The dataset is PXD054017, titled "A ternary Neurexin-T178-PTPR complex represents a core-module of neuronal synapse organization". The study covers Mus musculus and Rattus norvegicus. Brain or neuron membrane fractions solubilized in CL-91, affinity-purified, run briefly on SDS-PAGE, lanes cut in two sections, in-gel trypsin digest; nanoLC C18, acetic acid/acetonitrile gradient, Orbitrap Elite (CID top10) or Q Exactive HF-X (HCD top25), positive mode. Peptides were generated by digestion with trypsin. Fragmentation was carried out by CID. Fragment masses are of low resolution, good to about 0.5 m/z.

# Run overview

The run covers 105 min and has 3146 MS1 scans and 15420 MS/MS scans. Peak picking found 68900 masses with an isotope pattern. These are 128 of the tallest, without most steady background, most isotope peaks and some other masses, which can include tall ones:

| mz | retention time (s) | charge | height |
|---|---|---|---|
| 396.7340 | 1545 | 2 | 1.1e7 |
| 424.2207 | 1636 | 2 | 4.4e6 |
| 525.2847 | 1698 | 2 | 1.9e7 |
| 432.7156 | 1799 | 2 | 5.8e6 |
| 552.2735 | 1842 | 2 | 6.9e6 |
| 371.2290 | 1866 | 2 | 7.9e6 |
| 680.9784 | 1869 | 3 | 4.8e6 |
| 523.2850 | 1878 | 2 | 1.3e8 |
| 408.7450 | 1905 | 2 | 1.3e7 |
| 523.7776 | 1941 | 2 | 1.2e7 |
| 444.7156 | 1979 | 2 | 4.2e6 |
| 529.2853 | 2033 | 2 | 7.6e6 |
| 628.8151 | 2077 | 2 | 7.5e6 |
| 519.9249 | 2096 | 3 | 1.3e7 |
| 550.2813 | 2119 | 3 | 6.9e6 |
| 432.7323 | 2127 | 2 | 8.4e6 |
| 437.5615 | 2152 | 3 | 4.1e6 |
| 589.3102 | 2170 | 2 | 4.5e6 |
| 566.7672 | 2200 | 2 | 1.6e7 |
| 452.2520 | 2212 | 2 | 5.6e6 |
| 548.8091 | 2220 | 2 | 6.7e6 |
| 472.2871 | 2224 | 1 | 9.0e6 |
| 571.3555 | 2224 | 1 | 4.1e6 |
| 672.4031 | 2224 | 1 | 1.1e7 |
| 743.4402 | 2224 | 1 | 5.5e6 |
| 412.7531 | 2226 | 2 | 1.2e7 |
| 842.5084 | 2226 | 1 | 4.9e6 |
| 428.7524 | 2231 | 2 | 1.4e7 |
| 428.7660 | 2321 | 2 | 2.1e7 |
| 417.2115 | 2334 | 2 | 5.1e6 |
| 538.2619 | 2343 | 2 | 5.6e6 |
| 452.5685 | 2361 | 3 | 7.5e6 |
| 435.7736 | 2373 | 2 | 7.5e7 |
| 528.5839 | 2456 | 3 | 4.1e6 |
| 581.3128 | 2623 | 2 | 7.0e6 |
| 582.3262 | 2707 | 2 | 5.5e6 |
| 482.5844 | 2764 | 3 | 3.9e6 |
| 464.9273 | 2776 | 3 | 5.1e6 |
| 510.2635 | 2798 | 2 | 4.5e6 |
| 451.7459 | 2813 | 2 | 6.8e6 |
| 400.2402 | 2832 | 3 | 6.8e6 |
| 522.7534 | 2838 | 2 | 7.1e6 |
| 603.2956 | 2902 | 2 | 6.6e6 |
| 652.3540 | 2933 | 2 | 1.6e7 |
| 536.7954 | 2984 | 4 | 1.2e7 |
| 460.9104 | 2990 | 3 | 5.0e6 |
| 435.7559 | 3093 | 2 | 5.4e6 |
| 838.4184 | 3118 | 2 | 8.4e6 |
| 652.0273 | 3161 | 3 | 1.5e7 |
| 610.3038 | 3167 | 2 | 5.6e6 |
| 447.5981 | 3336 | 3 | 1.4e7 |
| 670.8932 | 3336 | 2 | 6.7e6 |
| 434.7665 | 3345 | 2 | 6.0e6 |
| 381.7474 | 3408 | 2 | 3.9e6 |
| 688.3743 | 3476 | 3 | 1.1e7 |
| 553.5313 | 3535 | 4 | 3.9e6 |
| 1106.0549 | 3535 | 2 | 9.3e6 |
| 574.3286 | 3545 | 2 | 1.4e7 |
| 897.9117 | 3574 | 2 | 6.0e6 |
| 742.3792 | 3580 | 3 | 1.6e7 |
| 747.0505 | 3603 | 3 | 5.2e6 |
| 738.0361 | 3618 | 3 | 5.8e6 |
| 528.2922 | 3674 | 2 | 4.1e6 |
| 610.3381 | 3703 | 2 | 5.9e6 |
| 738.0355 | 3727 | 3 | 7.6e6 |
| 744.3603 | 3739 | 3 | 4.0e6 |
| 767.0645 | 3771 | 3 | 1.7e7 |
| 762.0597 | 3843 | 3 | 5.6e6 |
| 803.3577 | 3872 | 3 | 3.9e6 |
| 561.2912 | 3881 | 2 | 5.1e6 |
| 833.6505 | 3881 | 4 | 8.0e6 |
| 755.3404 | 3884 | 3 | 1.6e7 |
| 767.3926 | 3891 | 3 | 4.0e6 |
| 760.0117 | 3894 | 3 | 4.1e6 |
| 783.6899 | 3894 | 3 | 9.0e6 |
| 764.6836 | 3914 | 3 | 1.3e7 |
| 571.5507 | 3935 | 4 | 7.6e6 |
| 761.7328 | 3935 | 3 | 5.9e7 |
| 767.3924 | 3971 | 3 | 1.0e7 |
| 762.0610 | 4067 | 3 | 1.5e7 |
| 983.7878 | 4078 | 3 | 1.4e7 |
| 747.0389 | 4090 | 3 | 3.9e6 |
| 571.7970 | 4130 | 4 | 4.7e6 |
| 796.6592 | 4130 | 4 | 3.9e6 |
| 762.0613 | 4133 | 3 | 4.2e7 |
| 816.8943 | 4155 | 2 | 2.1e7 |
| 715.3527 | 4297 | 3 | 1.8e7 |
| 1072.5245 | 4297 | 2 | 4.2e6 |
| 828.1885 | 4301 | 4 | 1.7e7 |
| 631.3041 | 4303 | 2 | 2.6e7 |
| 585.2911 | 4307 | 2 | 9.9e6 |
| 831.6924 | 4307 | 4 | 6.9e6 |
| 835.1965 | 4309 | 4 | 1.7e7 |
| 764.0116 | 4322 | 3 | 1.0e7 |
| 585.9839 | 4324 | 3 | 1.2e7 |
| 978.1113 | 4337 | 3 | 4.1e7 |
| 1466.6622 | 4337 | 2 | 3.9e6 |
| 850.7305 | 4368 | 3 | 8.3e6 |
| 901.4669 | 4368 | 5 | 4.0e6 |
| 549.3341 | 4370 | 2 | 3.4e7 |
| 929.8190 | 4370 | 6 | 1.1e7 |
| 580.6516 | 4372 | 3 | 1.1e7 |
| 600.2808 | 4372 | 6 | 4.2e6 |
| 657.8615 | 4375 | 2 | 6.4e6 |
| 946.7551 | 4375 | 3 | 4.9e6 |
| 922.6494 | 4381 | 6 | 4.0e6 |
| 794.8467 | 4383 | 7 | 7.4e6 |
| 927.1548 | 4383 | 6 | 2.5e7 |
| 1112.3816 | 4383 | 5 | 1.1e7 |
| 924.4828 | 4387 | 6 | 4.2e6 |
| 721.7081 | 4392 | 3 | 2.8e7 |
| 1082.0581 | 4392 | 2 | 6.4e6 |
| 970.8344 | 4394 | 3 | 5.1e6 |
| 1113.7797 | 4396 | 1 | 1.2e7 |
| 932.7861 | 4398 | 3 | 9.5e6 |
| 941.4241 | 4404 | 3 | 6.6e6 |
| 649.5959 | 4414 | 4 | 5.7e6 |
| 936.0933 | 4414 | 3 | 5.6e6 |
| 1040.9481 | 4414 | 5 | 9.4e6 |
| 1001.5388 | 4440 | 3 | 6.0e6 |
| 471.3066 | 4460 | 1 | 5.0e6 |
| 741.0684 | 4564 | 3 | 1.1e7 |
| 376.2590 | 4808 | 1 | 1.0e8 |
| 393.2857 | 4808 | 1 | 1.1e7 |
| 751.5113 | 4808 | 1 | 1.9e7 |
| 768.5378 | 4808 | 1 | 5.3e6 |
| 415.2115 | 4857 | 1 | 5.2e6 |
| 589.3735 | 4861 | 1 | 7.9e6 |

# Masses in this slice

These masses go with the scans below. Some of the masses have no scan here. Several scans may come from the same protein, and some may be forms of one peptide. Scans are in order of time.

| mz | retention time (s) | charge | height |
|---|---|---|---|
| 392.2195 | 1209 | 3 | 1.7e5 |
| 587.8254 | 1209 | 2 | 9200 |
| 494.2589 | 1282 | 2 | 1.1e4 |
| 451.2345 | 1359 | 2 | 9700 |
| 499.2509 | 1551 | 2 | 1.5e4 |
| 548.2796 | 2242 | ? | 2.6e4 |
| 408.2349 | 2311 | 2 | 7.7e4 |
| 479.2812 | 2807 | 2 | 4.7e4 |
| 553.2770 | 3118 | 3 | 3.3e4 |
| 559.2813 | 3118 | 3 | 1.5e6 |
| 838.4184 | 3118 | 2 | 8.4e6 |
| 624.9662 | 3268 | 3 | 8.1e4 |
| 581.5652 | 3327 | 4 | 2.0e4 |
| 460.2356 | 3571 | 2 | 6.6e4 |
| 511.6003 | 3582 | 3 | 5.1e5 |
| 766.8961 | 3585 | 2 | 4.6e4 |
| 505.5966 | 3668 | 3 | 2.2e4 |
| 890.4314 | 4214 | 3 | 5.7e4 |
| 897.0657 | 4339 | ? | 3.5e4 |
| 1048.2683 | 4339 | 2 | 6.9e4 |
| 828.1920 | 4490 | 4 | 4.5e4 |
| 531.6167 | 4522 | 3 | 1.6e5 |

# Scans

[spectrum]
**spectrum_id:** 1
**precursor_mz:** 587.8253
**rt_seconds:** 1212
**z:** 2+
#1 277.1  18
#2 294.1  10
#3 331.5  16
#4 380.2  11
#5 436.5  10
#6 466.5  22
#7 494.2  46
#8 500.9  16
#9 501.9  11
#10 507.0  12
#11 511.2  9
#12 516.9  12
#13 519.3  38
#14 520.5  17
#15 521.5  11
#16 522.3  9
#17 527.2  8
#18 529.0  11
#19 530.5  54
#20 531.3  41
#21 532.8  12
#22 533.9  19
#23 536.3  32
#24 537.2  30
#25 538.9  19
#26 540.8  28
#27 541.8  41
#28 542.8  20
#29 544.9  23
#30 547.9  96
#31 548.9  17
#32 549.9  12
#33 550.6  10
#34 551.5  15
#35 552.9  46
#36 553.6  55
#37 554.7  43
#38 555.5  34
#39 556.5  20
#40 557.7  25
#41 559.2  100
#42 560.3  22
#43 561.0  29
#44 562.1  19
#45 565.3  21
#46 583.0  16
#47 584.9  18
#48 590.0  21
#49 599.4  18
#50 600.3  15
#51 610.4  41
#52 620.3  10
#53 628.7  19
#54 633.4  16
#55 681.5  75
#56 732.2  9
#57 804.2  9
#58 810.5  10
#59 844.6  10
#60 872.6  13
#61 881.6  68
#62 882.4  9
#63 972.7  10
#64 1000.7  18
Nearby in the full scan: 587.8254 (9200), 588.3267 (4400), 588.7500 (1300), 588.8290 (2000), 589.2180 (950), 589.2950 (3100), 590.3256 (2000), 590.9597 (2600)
Labelled peaks: 610.4 y5, 681.5 y6, 810.5 y7, 881.6 y8, 519.3 y9++, 294.1 b2, 494.2 b4, 565.3 b5, 872.6 b8, 1000.7 b9, 277.1 b2-NH3, 882.4 y8 isotope
Shortlist:
#1 HRAEAPPLQR, very high, 99%
Source protein: Interferon-inducible double-stranded RNA-dependent protein kinase activator A (Prkra, Q9WTX2)

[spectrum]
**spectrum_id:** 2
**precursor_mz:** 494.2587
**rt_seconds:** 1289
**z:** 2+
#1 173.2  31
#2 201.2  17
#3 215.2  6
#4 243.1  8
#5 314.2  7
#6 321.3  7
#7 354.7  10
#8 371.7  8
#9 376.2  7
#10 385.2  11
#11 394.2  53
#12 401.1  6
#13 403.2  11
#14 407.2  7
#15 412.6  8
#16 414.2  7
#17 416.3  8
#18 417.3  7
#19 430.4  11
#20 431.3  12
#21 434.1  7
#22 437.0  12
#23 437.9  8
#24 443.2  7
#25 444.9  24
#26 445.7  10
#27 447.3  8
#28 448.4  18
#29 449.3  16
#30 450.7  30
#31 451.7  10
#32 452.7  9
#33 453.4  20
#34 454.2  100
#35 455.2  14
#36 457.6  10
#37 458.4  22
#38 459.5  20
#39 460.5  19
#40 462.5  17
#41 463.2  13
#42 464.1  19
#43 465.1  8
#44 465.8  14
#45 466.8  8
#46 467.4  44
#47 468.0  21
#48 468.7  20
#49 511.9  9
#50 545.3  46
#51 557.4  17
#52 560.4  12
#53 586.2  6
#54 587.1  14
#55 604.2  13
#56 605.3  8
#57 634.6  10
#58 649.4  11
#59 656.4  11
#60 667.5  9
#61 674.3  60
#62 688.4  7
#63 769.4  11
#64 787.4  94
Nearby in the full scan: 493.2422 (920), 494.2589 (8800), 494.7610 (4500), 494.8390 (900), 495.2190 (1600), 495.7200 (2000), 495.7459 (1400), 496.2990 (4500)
Labelled peaks: 321.3 y3, 458.4 y4, 545.3 y5, 674.3 y6, 787.4 y7, 394.2 y7++, 201.2 b2, 314.2 b3, 443.2 b4, 667.5 b6, 656.4 y6-H2O, 769.4 y7-H2O, 649.4 b6-H2O, 173.2 a2
Shortlist:
#1 SLLESHSSK, very high, 99%
Source protein: Rhomboid-related protein 3 (Rhbdl3, P58873)

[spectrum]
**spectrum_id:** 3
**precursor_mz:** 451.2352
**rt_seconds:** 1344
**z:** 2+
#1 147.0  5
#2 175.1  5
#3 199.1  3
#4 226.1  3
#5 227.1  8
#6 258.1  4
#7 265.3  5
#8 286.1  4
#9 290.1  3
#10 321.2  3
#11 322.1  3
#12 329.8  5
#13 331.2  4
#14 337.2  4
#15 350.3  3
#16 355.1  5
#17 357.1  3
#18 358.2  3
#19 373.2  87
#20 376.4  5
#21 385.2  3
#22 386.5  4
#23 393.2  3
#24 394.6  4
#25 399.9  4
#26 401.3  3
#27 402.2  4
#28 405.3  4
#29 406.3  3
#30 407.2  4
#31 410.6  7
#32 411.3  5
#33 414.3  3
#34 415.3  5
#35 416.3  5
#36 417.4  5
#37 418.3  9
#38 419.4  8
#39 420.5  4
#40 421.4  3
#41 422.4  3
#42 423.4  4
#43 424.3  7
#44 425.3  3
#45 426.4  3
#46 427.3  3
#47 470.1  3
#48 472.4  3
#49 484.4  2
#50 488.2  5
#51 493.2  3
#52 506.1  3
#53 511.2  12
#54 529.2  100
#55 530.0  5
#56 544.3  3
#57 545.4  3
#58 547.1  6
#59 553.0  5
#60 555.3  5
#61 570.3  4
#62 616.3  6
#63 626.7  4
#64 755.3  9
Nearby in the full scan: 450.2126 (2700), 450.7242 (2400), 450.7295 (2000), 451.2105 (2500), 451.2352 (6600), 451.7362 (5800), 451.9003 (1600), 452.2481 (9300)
Labelled peaks: 147.0 y1, 373.2 y3, 488.2 y4, 616.3 y5, 286.1 b3, 529.2 b5, 755.3 b7, 355.1 y3-H2O, 511.2 b5-H2O, 530.0 b5 isotope
Shortlist:
#1 [Formyl]-SGLKDPEK, moderate, 75%
#2 GDLKDEPK, very low, 10%
Another sequence also explains some of the peaks.
Source protein: D-beta-hydroxybutyrate dehydrogenase, mitochondrial (Bdh1, Q80XN0), if the peptide is right

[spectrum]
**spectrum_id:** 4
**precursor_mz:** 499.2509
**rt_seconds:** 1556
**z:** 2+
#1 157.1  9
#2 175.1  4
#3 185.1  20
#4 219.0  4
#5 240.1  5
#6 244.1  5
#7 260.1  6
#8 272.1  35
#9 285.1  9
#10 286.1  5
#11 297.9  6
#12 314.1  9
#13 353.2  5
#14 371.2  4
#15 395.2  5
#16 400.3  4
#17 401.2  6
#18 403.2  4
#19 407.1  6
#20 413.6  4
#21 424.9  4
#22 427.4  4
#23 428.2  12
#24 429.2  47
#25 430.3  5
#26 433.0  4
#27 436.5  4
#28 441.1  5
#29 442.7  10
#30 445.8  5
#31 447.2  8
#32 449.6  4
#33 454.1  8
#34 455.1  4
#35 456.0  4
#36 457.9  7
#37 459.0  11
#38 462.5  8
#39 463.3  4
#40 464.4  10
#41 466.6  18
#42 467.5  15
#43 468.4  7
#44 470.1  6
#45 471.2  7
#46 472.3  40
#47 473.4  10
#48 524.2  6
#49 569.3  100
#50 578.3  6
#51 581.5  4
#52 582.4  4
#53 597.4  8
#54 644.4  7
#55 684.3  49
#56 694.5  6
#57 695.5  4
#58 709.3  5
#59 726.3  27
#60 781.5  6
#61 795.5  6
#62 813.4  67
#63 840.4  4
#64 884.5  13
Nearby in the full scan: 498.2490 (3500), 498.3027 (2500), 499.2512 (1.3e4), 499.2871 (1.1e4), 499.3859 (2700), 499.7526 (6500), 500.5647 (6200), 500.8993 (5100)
Labelled peaks: 175.1 y1, 272.1 y2, 401.2 y3, 472.3 y4, 569.3 y5, 285.1 y5++, 684.3 y6, 813.4 y7, 407.1 y7++, 884.5 y8, 442.7 y8++, 185.1 b2, 314.1 b3, 429.2 b4, 597.4 b6, 726.3 b7, 454.1 y4-H2O, 157.1 a2 or y1-H2O, 430.3 b4 isotope, 473.4 y4 isotope
Shortlist:
#1 LAEDPAEPR, very high, 99%
Source protein: ATP-sensitive inward rectifier potassium channel 11 (Kcnj11, Q61743)

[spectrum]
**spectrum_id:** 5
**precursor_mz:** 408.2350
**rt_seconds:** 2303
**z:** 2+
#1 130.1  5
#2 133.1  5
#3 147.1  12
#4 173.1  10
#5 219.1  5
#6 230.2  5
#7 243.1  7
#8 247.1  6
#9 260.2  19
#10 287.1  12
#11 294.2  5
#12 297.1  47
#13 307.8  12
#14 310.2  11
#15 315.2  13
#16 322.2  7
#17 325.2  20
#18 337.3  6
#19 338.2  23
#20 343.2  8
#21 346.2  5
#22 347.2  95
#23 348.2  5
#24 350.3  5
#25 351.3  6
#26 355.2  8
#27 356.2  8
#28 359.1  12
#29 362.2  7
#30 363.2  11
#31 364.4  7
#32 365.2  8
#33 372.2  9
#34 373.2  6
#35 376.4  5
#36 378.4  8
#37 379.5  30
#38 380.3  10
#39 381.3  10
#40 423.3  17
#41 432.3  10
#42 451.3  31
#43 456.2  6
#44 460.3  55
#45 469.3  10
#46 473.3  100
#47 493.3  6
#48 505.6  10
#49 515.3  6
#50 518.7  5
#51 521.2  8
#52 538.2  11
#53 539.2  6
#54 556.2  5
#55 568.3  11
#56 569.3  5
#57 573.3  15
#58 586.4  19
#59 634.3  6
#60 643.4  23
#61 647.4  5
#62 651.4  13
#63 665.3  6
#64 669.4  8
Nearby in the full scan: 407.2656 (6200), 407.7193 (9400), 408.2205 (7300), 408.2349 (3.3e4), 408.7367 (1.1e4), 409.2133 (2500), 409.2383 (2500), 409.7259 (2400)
Labelled peaks: 147.1 y1, 260.2 y2, 359.1 y3, 473.3 y4, 586.4 y5, 643.4 y6, 322.2 y6++, 379.5 y7++, 173.1 b2, 230.2 b3, 343.2 b4, 556.2 b6, 669.4 b7, 130.1 y1-NH3, 325.2 b4-H2O, 538.2 b6-H2O, 651.4 b7-H2O, 315.2 a4
Shortlist:
#1 GN[Deamidated]GINVLK, high, 95%
Source protein: Mitochondrial adenyl nucleotide antiporter SLC25A23 (Slc25a23, Q6GQS1) (or a close relative)

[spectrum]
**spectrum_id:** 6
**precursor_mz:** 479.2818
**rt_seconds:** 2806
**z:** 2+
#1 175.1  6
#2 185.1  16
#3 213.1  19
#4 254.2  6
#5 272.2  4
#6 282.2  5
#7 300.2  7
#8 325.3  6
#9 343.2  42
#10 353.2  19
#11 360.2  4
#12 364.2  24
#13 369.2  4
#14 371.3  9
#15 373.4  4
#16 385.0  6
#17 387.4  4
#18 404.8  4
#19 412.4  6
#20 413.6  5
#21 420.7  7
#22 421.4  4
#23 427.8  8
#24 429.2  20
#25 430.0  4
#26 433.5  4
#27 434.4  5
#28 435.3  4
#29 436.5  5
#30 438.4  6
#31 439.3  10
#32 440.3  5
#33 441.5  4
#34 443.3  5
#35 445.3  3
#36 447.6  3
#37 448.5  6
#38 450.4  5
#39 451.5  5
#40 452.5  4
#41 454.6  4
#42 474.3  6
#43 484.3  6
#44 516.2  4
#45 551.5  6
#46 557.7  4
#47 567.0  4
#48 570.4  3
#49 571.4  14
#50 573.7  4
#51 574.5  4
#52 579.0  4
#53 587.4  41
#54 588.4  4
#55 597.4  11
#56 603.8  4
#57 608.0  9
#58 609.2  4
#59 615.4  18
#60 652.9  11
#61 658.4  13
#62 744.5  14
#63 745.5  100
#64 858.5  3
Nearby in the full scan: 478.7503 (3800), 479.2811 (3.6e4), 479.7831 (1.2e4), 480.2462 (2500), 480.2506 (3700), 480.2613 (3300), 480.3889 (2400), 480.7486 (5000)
Labelled peaks: 175.1 y1, 343.2 y3, 474.3 y4, 587.4 y5, 658.4 y6, 745.5 y7, 858.5 y8, 213.1 b2, 300.2 b3, 371.3 b4, 484.3 b5, 615.4 b6, 325.3 y3-H2O, 570.4 y5-NH3, 364.2 y7-H2O++, 282.2 b3-H2O, 353.2 b4-H2O, 597.4 b6-H2O, 185.1 a2, 272.2 a3, 588.4 y5 isotope
Shortlist:
#1 VLSALMPAR, very high, 99%
Source protein: 1-acyl-sn-glycerol-3-phosphate acyltransferase epsilon (Agpat5, Q9D1E8)

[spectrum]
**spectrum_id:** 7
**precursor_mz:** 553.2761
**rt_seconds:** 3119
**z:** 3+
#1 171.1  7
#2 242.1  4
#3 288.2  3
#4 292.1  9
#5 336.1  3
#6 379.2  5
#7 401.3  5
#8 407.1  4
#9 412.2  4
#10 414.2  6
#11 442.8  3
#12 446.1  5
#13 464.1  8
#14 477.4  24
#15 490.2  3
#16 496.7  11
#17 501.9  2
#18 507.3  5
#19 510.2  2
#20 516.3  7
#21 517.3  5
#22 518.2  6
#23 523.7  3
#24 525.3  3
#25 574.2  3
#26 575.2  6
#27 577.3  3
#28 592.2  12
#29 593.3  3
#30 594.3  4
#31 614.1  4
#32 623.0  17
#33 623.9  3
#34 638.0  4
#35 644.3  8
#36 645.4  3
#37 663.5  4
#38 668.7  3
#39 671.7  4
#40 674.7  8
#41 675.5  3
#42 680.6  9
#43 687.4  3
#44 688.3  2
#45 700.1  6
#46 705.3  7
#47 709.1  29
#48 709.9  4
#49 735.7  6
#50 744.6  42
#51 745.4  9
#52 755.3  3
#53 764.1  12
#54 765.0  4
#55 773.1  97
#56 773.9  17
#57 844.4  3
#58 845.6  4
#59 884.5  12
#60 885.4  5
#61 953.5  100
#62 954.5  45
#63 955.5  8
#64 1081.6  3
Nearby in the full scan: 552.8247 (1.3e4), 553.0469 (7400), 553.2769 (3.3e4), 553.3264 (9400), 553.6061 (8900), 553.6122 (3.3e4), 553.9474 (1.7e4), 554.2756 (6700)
Labelled peaks: 288.2 y2, 401.3 y3, 516.3 y4, 644.3 y5, 755.3 y6, 953.5 y8, 477.4 y8++, 1081.6 y9, 623.0 y10++, 680.6 y11++, 709.1 y12++, 744.6 y13++, 773.1 y14++, 171.1 b2, 242.1 b3, 414.2 b5, 577.3 b6, 705.3 b7, 764.1 y14-H2O++, 645.4 y5 isotope, 954.5 y8 isotope
Shortlist:
#1 IGAGDYQPTE[Dehydrated]QDILR, low, 45%
#2 IGAGDYQPT[Dehydrated]EQDILR, low, 40%
Localization is not certain.
Source protein: Guanine nucleotide-binding protein G(o) subunit alpha (Gnao1, P18872)

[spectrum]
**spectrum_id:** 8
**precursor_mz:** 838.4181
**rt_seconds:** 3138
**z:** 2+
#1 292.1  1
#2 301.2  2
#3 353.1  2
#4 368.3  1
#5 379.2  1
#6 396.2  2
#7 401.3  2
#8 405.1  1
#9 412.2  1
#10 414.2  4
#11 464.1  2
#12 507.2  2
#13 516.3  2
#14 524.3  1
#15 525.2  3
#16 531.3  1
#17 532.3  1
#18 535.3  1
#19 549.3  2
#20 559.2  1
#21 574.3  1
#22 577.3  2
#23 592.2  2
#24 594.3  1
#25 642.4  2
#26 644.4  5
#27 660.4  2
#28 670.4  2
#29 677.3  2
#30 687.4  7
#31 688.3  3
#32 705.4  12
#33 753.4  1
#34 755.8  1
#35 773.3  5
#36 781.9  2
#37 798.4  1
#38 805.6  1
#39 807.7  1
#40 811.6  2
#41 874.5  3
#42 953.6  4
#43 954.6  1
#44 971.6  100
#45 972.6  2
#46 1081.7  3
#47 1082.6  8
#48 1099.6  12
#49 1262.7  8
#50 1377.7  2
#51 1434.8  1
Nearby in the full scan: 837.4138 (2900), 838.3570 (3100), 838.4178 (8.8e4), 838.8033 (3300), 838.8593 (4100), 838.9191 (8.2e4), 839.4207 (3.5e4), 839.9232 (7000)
Labelled peaks: 401.3 y3, 516.3 y4, 644.4 y5, 874.5 y7, 971.6 y8, 1099.6 y9, 1262.7 y10, 1377.7 y11, 781.9 y14++, 414.2 b5, 577.3 b6, 705.4 b7, 953.6 y8-H2O, 1081.7 y9-H2O, 1082.6 y9-NH3, 396.2 b5-H2O, 687.4 b7-H2O, 954.6 y8-H2O isotope, 972.6 y8 isotope
Shortlist:
#1 IGAGDYQPTEQDILR, very high, 99%
Source protein: Guanine nucleotide-binding protein G(o) subunit alpha (Gnao1, P18872)

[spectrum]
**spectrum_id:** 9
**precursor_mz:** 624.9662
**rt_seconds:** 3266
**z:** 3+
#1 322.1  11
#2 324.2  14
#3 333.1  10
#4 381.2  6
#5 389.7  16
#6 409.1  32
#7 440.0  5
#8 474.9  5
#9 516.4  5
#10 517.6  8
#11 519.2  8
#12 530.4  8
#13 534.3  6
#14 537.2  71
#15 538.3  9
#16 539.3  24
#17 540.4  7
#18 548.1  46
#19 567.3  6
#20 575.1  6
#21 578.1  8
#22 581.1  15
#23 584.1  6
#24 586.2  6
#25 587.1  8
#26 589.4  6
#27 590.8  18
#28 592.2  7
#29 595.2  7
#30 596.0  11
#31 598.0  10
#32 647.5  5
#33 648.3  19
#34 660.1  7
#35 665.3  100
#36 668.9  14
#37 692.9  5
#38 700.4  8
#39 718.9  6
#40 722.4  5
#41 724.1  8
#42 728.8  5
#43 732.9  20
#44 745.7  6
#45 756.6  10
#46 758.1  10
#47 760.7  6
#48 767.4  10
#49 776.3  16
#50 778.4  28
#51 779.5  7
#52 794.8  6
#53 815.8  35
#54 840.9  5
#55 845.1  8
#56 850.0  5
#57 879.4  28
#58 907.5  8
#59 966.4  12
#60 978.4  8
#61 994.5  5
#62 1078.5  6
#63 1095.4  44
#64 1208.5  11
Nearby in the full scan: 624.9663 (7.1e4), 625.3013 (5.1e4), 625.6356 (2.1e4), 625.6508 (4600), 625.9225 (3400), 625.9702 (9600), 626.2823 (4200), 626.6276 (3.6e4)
Labelled peaks: 322.1 y2, 409.1 y3, 537.2 y4, 778.4 y6, 389.7 y6++, 907.5 y7, 994.5 y8, 815.8 y14++, 879.4 b8, 966.4 b9, 1095.4 b10, 548.1 b10++, 668.9 b12++, 732.9 b13++, 776.3 b14++, 850.0 b15++, 519.2 y4-H2O, 539.3 b10-H2O++, 767.4 b14-H2O++, 840.9 b15-H2O++, 333.1 b6++ or y5++, 596.0 y10-H2O++ or b11-H2O++, 648.3 y5-NH3 or b6-NH3, 665.3 y5 or b6, 1208.5 y10 or b11, 538.3 y4 isotope, 779.5 y6 isotope
Shortlist:
#1 NQDGHIDVSEIQQSFR, very high, 99%
Source protein: Mitochondrial adenyl nucleotide antiporter SLC25A23 (Slc25a23, Q6GQS1)

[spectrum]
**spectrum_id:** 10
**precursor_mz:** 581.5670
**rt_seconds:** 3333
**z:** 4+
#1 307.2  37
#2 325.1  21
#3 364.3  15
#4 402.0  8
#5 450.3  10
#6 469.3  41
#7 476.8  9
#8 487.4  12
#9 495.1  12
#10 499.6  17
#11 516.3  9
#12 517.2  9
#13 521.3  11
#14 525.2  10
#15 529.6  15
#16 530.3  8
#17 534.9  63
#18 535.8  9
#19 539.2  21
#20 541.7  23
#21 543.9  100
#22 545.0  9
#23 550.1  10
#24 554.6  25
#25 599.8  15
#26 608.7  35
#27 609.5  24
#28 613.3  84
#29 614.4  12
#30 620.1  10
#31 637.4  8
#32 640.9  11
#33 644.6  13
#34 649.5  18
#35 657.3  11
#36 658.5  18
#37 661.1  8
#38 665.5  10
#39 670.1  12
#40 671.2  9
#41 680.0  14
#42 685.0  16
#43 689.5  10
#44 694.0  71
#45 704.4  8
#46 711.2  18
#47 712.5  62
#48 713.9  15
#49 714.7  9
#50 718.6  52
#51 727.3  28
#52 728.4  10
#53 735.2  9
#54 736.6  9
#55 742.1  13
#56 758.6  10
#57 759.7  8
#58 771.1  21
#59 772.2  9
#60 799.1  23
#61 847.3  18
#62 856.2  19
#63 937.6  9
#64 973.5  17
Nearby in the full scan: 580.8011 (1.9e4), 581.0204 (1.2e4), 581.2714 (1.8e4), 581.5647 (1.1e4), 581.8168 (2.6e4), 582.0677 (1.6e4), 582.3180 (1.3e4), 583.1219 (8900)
Labelled peaks: 516.3 y4, 613.3 y5, 307.2 y5++, 727.3 y6, 937.6 y8, 469.3 y8++, 620.1 y11++, 718.6 y19+++, 658.5 b12++, 694.0 b13++, 799.1 b15++, 856.2 b16++, 614.4 y5 isotope, 728.4 y6 isotope
Shortlist:
#1 VAPEEHPVLLTEAPLNPK[Formyl]ANR, high, 90%
Source protein: Actin, cytoplasmic 2 (Actg1, P63260) (or a close relative)

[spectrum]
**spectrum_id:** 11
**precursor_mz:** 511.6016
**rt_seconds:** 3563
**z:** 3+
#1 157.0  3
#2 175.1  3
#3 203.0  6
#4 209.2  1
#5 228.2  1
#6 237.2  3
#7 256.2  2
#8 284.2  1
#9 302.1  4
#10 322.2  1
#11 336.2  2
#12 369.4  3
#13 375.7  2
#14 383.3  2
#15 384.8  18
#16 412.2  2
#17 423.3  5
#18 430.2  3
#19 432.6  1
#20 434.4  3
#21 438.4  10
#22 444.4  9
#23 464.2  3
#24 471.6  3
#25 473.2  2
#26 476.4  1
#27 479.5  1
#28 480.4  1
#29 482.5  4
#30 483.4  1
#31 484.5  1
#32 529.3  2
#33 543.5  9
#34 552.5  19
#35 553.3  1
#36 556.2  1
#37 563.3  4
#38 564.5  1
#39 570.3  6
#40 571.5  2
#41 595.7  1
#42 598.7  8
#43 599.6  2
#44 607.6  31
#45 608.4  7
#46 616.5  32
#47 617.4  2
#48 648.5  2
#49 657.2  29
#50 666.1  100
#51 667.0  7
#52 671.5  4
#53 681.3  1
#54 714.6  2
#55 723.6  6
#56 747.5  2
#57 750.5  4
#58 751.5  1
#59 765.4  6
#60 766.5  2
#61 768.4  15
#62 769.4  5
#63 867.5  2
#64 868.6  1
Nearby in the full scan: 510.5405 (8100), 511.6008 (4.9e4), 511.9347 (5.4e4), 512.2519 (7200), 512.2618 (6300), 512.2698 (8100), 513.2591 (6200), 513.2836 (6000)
Labelled peaks: 423.3 y3, 570.3 y4, 768.4 y6, 384.8 y6++, 434.4 y7++, 552.5 y9++, 616.5 y10++, 666.1 y11++, 444.4 y11+++, 723.6 y12++, 203.0 b2, 302.1 b3, 430.2 b4, 529.3 b5, 765.4 b7, 482.5 b9++, 750.5 y6-H2O, 375.7 y6-H2O++, 543.5 y9-H2O++, 607.6 y10-H2O++, 657.2 y11-H2O++, 438.4 y11-H2O+++, 473.2 b9-H2O++, 571.5 y4 isotope, 751.5 y6-H2O isotope, 766.5 b7 isotope, 769.4 y6 isotope
Shortlist:
#1 SDVQVHVPTFTFR, very high, 99%
Source protein: Interferon-inducible double-stranded RNA-dependent protein kinase activator A (Prkra, Q9WTX2)

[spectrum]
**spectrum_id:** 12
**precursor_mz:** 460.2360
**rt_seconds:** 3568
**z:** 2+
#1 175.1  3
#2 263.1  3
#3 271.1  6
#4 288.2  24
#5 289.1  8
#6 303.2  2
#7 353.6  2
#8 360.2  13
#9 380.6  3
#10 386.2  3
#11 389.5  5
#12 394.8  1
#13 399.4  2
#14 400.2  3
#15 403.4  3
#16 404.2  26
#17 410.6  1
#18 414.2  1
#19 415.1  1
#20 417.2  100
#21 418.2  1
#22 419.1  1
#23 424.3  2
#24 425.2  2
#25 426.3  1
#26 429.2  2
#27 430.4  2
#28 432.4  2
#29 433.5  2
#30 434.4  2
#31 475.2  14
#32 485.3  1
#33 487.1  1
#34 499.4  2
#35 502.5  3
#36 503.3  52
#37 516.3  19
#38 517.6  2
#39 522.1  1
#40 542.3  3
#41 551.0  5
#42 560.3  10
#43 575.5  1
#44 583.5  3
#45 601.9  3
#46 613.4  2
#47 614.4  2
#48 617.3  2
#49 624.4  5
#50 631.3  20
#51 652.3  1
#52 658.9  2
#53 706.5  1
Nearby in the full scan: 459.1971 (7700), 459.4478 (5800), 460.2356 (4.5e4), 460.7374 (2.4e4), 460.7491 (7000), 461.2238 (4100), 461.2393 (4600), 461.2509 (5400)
Labelled peaks: 175.1 y1, 360.2 y3, 417.2 y4, 516.3 y5, 631.3 y6, 289.1 b2, 404.2 b3, 503.3 b4, 560.3 b5, 400.2 y4-NH3, 613.4 y6-H2O, 271.1 b2-H2O, 386.2 b3-H2O, 542.3 b5-H2O, 475.2 a4, 418.2 y4 isotope
Shortlist:
#1 [Formyl]-LFDVGGQR, high, 90%
Source protein: Guanine nucleotide-binding protein G(o) subunit alpha (Gnao1, P18872)

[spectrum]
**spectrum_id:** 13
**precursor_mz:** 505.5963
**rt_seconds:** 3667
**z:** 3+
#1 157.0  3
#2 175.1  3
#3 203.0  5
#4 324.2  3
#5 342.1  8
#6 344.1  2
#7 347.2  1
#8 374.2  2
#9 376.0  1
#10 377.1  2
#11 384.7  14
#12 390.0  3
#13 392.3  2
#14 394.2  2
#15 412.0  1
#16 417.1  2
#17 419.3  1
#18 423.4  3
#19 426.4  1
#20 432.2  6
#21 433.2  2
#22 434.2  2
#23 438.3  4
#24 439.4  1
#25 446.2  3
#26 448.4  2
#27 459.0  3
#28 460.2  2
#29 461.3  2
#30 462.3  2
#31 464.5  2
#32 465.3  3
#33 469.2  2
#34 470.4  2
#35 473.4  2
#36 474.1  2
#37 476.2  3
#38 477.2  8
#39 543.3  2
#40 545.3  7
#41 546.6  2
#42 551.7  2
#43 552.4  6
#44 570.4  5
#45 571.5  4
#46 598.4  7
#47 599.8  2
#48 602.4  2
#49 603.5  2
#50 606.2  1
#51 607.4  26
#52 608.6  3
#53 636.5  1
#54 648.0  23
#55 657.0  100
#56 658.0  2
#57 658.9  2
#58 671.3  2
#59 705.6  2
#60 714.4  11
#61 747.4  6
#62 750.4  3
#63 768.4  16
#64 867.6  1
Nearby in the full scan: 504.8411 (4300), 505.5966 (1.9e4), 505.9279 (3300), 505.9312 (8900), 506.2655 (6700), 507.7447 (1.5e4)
Labelled peaks: none made
Shortlist: unknown

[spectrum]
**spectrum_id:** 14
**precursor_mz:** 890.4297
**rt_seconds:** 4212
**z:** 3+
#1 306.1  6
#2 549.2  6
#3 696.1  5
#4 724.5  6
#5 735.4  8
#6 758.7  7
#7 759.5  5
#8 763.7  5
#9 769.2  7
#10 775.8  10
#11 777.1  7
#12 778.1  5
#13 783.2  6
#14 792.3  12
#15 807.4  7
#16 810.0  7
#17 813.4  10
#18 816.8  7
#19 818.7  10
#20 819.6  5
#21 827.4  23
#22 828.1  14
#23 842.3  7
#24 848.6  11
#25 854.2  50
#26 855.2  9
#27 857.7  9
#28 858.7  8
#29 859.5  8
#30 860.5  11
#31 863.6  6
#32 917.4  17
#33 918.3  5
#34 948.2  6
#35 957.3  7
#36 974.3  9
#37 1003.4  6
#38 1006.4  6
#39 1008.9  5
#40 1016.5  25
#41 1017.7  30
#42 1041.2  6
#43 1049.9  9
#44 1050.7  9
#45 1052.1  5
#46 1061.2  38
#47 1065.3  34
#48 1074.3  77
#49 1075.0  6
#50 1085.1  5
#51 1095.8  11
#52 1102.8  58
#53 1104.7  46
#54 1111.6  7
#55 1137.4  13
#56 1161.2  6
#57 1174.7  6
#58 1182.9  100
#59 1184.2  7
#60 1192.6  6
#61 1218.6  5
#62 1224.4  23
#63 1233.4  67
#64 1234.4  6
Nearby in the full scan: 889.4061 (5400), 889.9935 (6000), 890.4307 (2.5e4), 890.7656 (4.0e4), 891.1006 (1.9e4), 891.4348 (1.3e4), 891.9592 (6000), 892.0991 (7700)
Labelled peaks: 306.1 y2, 860.5 y7, 917.4 y8, 1016.5 y9, 948.2 y17++, 1061.2 y19++, 1104.7 y20++, 1161.2 y21++, 549.2 b5, 827.4 b15++, 974.3 b18++, 1017.7 b19++, 1074.3 b20++, 1102.8 b21++, 1182.9 b22++, 1233.4 b23++, 813.4 y15-H2O++, 1095.8 y20-H2O++, 818.7 b15-H2O++, 1065.3 b20-H2O++, 1224.4 b23-H2O++, 918.3 y8 isotope
Shortlist:
#1 FSNISPENHISLTNVVGHSLGC[Carbamidomethyl]TW, very high, 99%
Source protein: Interferon-inducible double-stranded RNA-dependent protein kinase activator A (Prkra, Q9WTX2)

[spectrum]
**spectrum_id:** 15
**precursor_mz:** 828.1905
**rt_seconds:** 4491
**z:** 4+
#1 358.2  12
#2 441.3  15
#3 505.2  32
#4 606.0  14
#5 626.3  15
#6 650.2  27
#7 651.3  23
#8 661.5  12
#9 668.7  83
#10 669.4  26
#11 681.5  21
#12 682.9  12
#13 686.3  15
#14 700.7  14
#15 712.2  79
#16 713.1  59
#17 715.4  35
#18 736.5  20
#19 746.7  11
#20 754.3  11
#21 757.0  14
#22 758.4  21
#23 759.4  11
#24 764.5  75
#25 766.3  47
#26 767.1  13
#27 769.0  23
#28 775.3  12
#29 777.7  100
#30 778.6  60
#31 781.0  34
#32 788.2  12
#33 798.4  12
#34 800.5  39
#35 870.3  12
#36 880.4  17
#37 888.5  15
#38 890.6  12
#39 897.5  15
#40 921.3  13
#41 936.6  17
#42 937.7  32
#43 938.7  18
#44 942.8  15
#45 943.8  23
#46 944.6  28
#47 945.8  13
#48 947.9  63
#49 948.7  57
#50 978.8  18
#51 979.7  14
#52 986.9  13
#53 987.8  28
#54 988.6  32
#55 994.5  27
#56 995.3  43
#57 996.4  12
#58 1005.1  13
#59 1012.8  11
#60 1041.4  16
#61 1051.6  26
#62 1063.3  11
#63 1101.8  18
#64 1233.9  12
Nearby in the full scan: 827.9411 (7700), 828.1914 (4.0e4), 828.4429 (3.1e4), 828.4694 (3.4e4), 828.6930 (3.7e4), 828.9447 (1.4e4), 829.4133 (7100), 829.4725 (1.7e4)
Labelled peaks: 626.3 y6, 668.7 y13++, 712.2 y14++, 777.7 y15++, 890.6 y17++, 947.9 y18++, 1041.4 y20++, 775.3 y22+++, 888.5 b7, 766.3 b13++, 944.6 b16++, 1233.9 b22-H2O++
Shortlist:
#1 RNELFLDVLESVN[Deamidated]LLMSPQGQVLSAHVSGR, very low, 30%
#2 RNELFLDVLESVNLLMSPQGQVLSAHVSGR isolated at M+1, very low, 20%
#3 RN[Deamidated]ELFLDVLESVNLLMSPQGQVLSAHVSGR, very low, 15%
#4 RNELFLDVLESVNLLMSPQGQ[Deamidated]VLSAHVSGR, very low, 5%
Source protein: AP-2 complex subunit mu (Ap2m1, P84091), if the peptide is right

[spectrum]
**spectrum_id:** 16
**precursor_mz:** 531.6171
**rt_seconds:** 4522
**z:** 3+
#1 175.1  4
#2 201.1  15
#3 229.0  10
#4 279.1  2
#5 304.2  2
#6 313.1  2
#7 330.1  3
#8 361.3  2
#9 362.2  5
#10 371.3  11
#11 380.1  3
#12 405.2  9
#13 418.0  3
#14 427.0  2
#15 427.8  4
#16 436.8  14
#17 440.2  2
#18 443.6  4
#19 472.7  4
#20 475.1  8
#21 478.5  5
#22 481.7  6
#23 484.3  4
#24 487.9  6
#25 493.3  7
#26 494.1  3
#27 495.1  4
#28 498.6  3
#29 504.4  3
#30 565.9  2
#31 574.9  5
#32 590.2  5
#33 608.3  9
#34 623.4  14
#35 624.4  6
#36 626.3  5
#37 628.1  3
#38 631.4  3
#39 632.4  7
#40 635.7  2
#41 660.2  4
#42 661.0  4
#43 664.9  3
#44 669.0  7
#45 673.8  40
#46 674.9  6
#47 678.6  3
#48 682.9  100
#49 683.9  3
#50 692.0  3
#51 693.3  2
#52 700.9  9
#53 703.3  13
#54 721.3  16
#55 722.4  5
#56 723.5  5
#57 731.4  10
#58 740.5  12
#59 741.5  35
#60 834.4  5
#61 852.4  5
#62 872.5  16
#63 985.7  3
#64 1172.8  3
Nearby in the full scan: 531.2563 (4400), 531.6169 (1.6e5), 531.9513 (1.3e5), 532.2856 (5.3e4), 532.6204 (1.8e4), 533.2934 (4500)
Labelled peaks: none made
Shortlist: no reliable match

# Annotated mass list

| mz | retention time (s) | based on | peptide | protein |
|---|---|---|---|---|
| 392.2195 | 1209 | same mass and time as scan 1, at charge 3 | HRAEAPPLQR | Prkra |
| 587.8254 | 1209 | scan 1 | HRAEAPPLQR | Prkra |
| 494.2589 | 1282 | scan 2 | SLLESHSSK | Rhbdl3 |
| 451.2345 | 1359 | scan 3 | [Formyl]-SGLKDPEK (uncertain) | Bdh1, if the peptide is right |
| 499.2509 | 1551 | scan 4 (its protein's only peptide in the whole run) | LAEDPAEPR | Kcnj11 (rests on one peptide) |
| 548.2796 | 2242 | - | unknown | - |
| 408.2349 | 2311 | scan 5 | GN[Deamidated]GINVLK | Slc25a23 (or a close relative) |
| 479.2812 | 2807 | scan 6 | VLSALMPAR | Agpat5 |
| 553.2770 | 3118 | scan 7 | IGAGDYQPTE[Dehydrated]QDILR (site uncertain) | Gnao1 |
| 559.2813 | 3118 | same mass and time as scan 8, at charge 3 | IGAGDYQPTEQDILR | Gnao1 |
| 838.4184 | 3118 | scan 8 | IGAGDYQPTEQDILR | Gnao1 |
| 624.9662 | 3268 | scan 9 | NQDGHIDVSEIQQSFR | Slc25a23 |
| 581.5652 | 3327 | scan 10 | VAPEEHPVLLTEAPLNPK[Formyl]ANR | Actg1 (or a close relative) |
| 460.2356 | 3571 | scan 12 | [Formyl]-LFDVGGQR | Gnao1 |
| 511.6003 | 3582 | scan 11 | SDVQVHVPTFTFR | Prkra |
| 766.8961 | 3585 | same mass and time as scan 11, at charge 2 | SDVQVHVPTFTFR | Prkra |
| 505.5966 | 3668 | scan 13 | unknown | - |
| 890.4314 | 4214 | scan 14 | FSNISPENHISLTNVVGHSLGC[Carbamidomethyl]TW | Prkra |
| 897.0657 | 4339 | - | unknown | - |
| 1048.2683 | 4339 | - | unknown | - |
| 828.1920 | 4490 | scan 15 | RNELFLDVLESVN[Deamidated]LLMSPQGQVLSAHVSGR (only a guess) | Ap2m1, if the peptide is right |
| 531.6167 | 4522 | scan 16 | unknown | - |

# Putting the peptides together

- Scans 1, 11 and 14: 3 peptides of Interferon-inducible double-stranded RNA-dependent protein kinase activator A (Prkra, Q9WTX2). These scans cover residues 6-15, 57-69 and 192-215 of its 313 residues.
- Scans 5 and 9: 2 peptides of Mitochondrial adenyl nucleotide antiporter SLC25A23 (Slc25a23, Q6GQS1). These scans cover residues 91-106 and 243-250 of its 467 residues. 1 of the peptides could also come from a close relative.
- Scans 7, 8 and 12: 2 peptides of Guanine nucleotide-binding protein G(o) subunit alpha (Gnao1, P18872). These scans cover residues 163-177 and 199-206 of its 354 residues.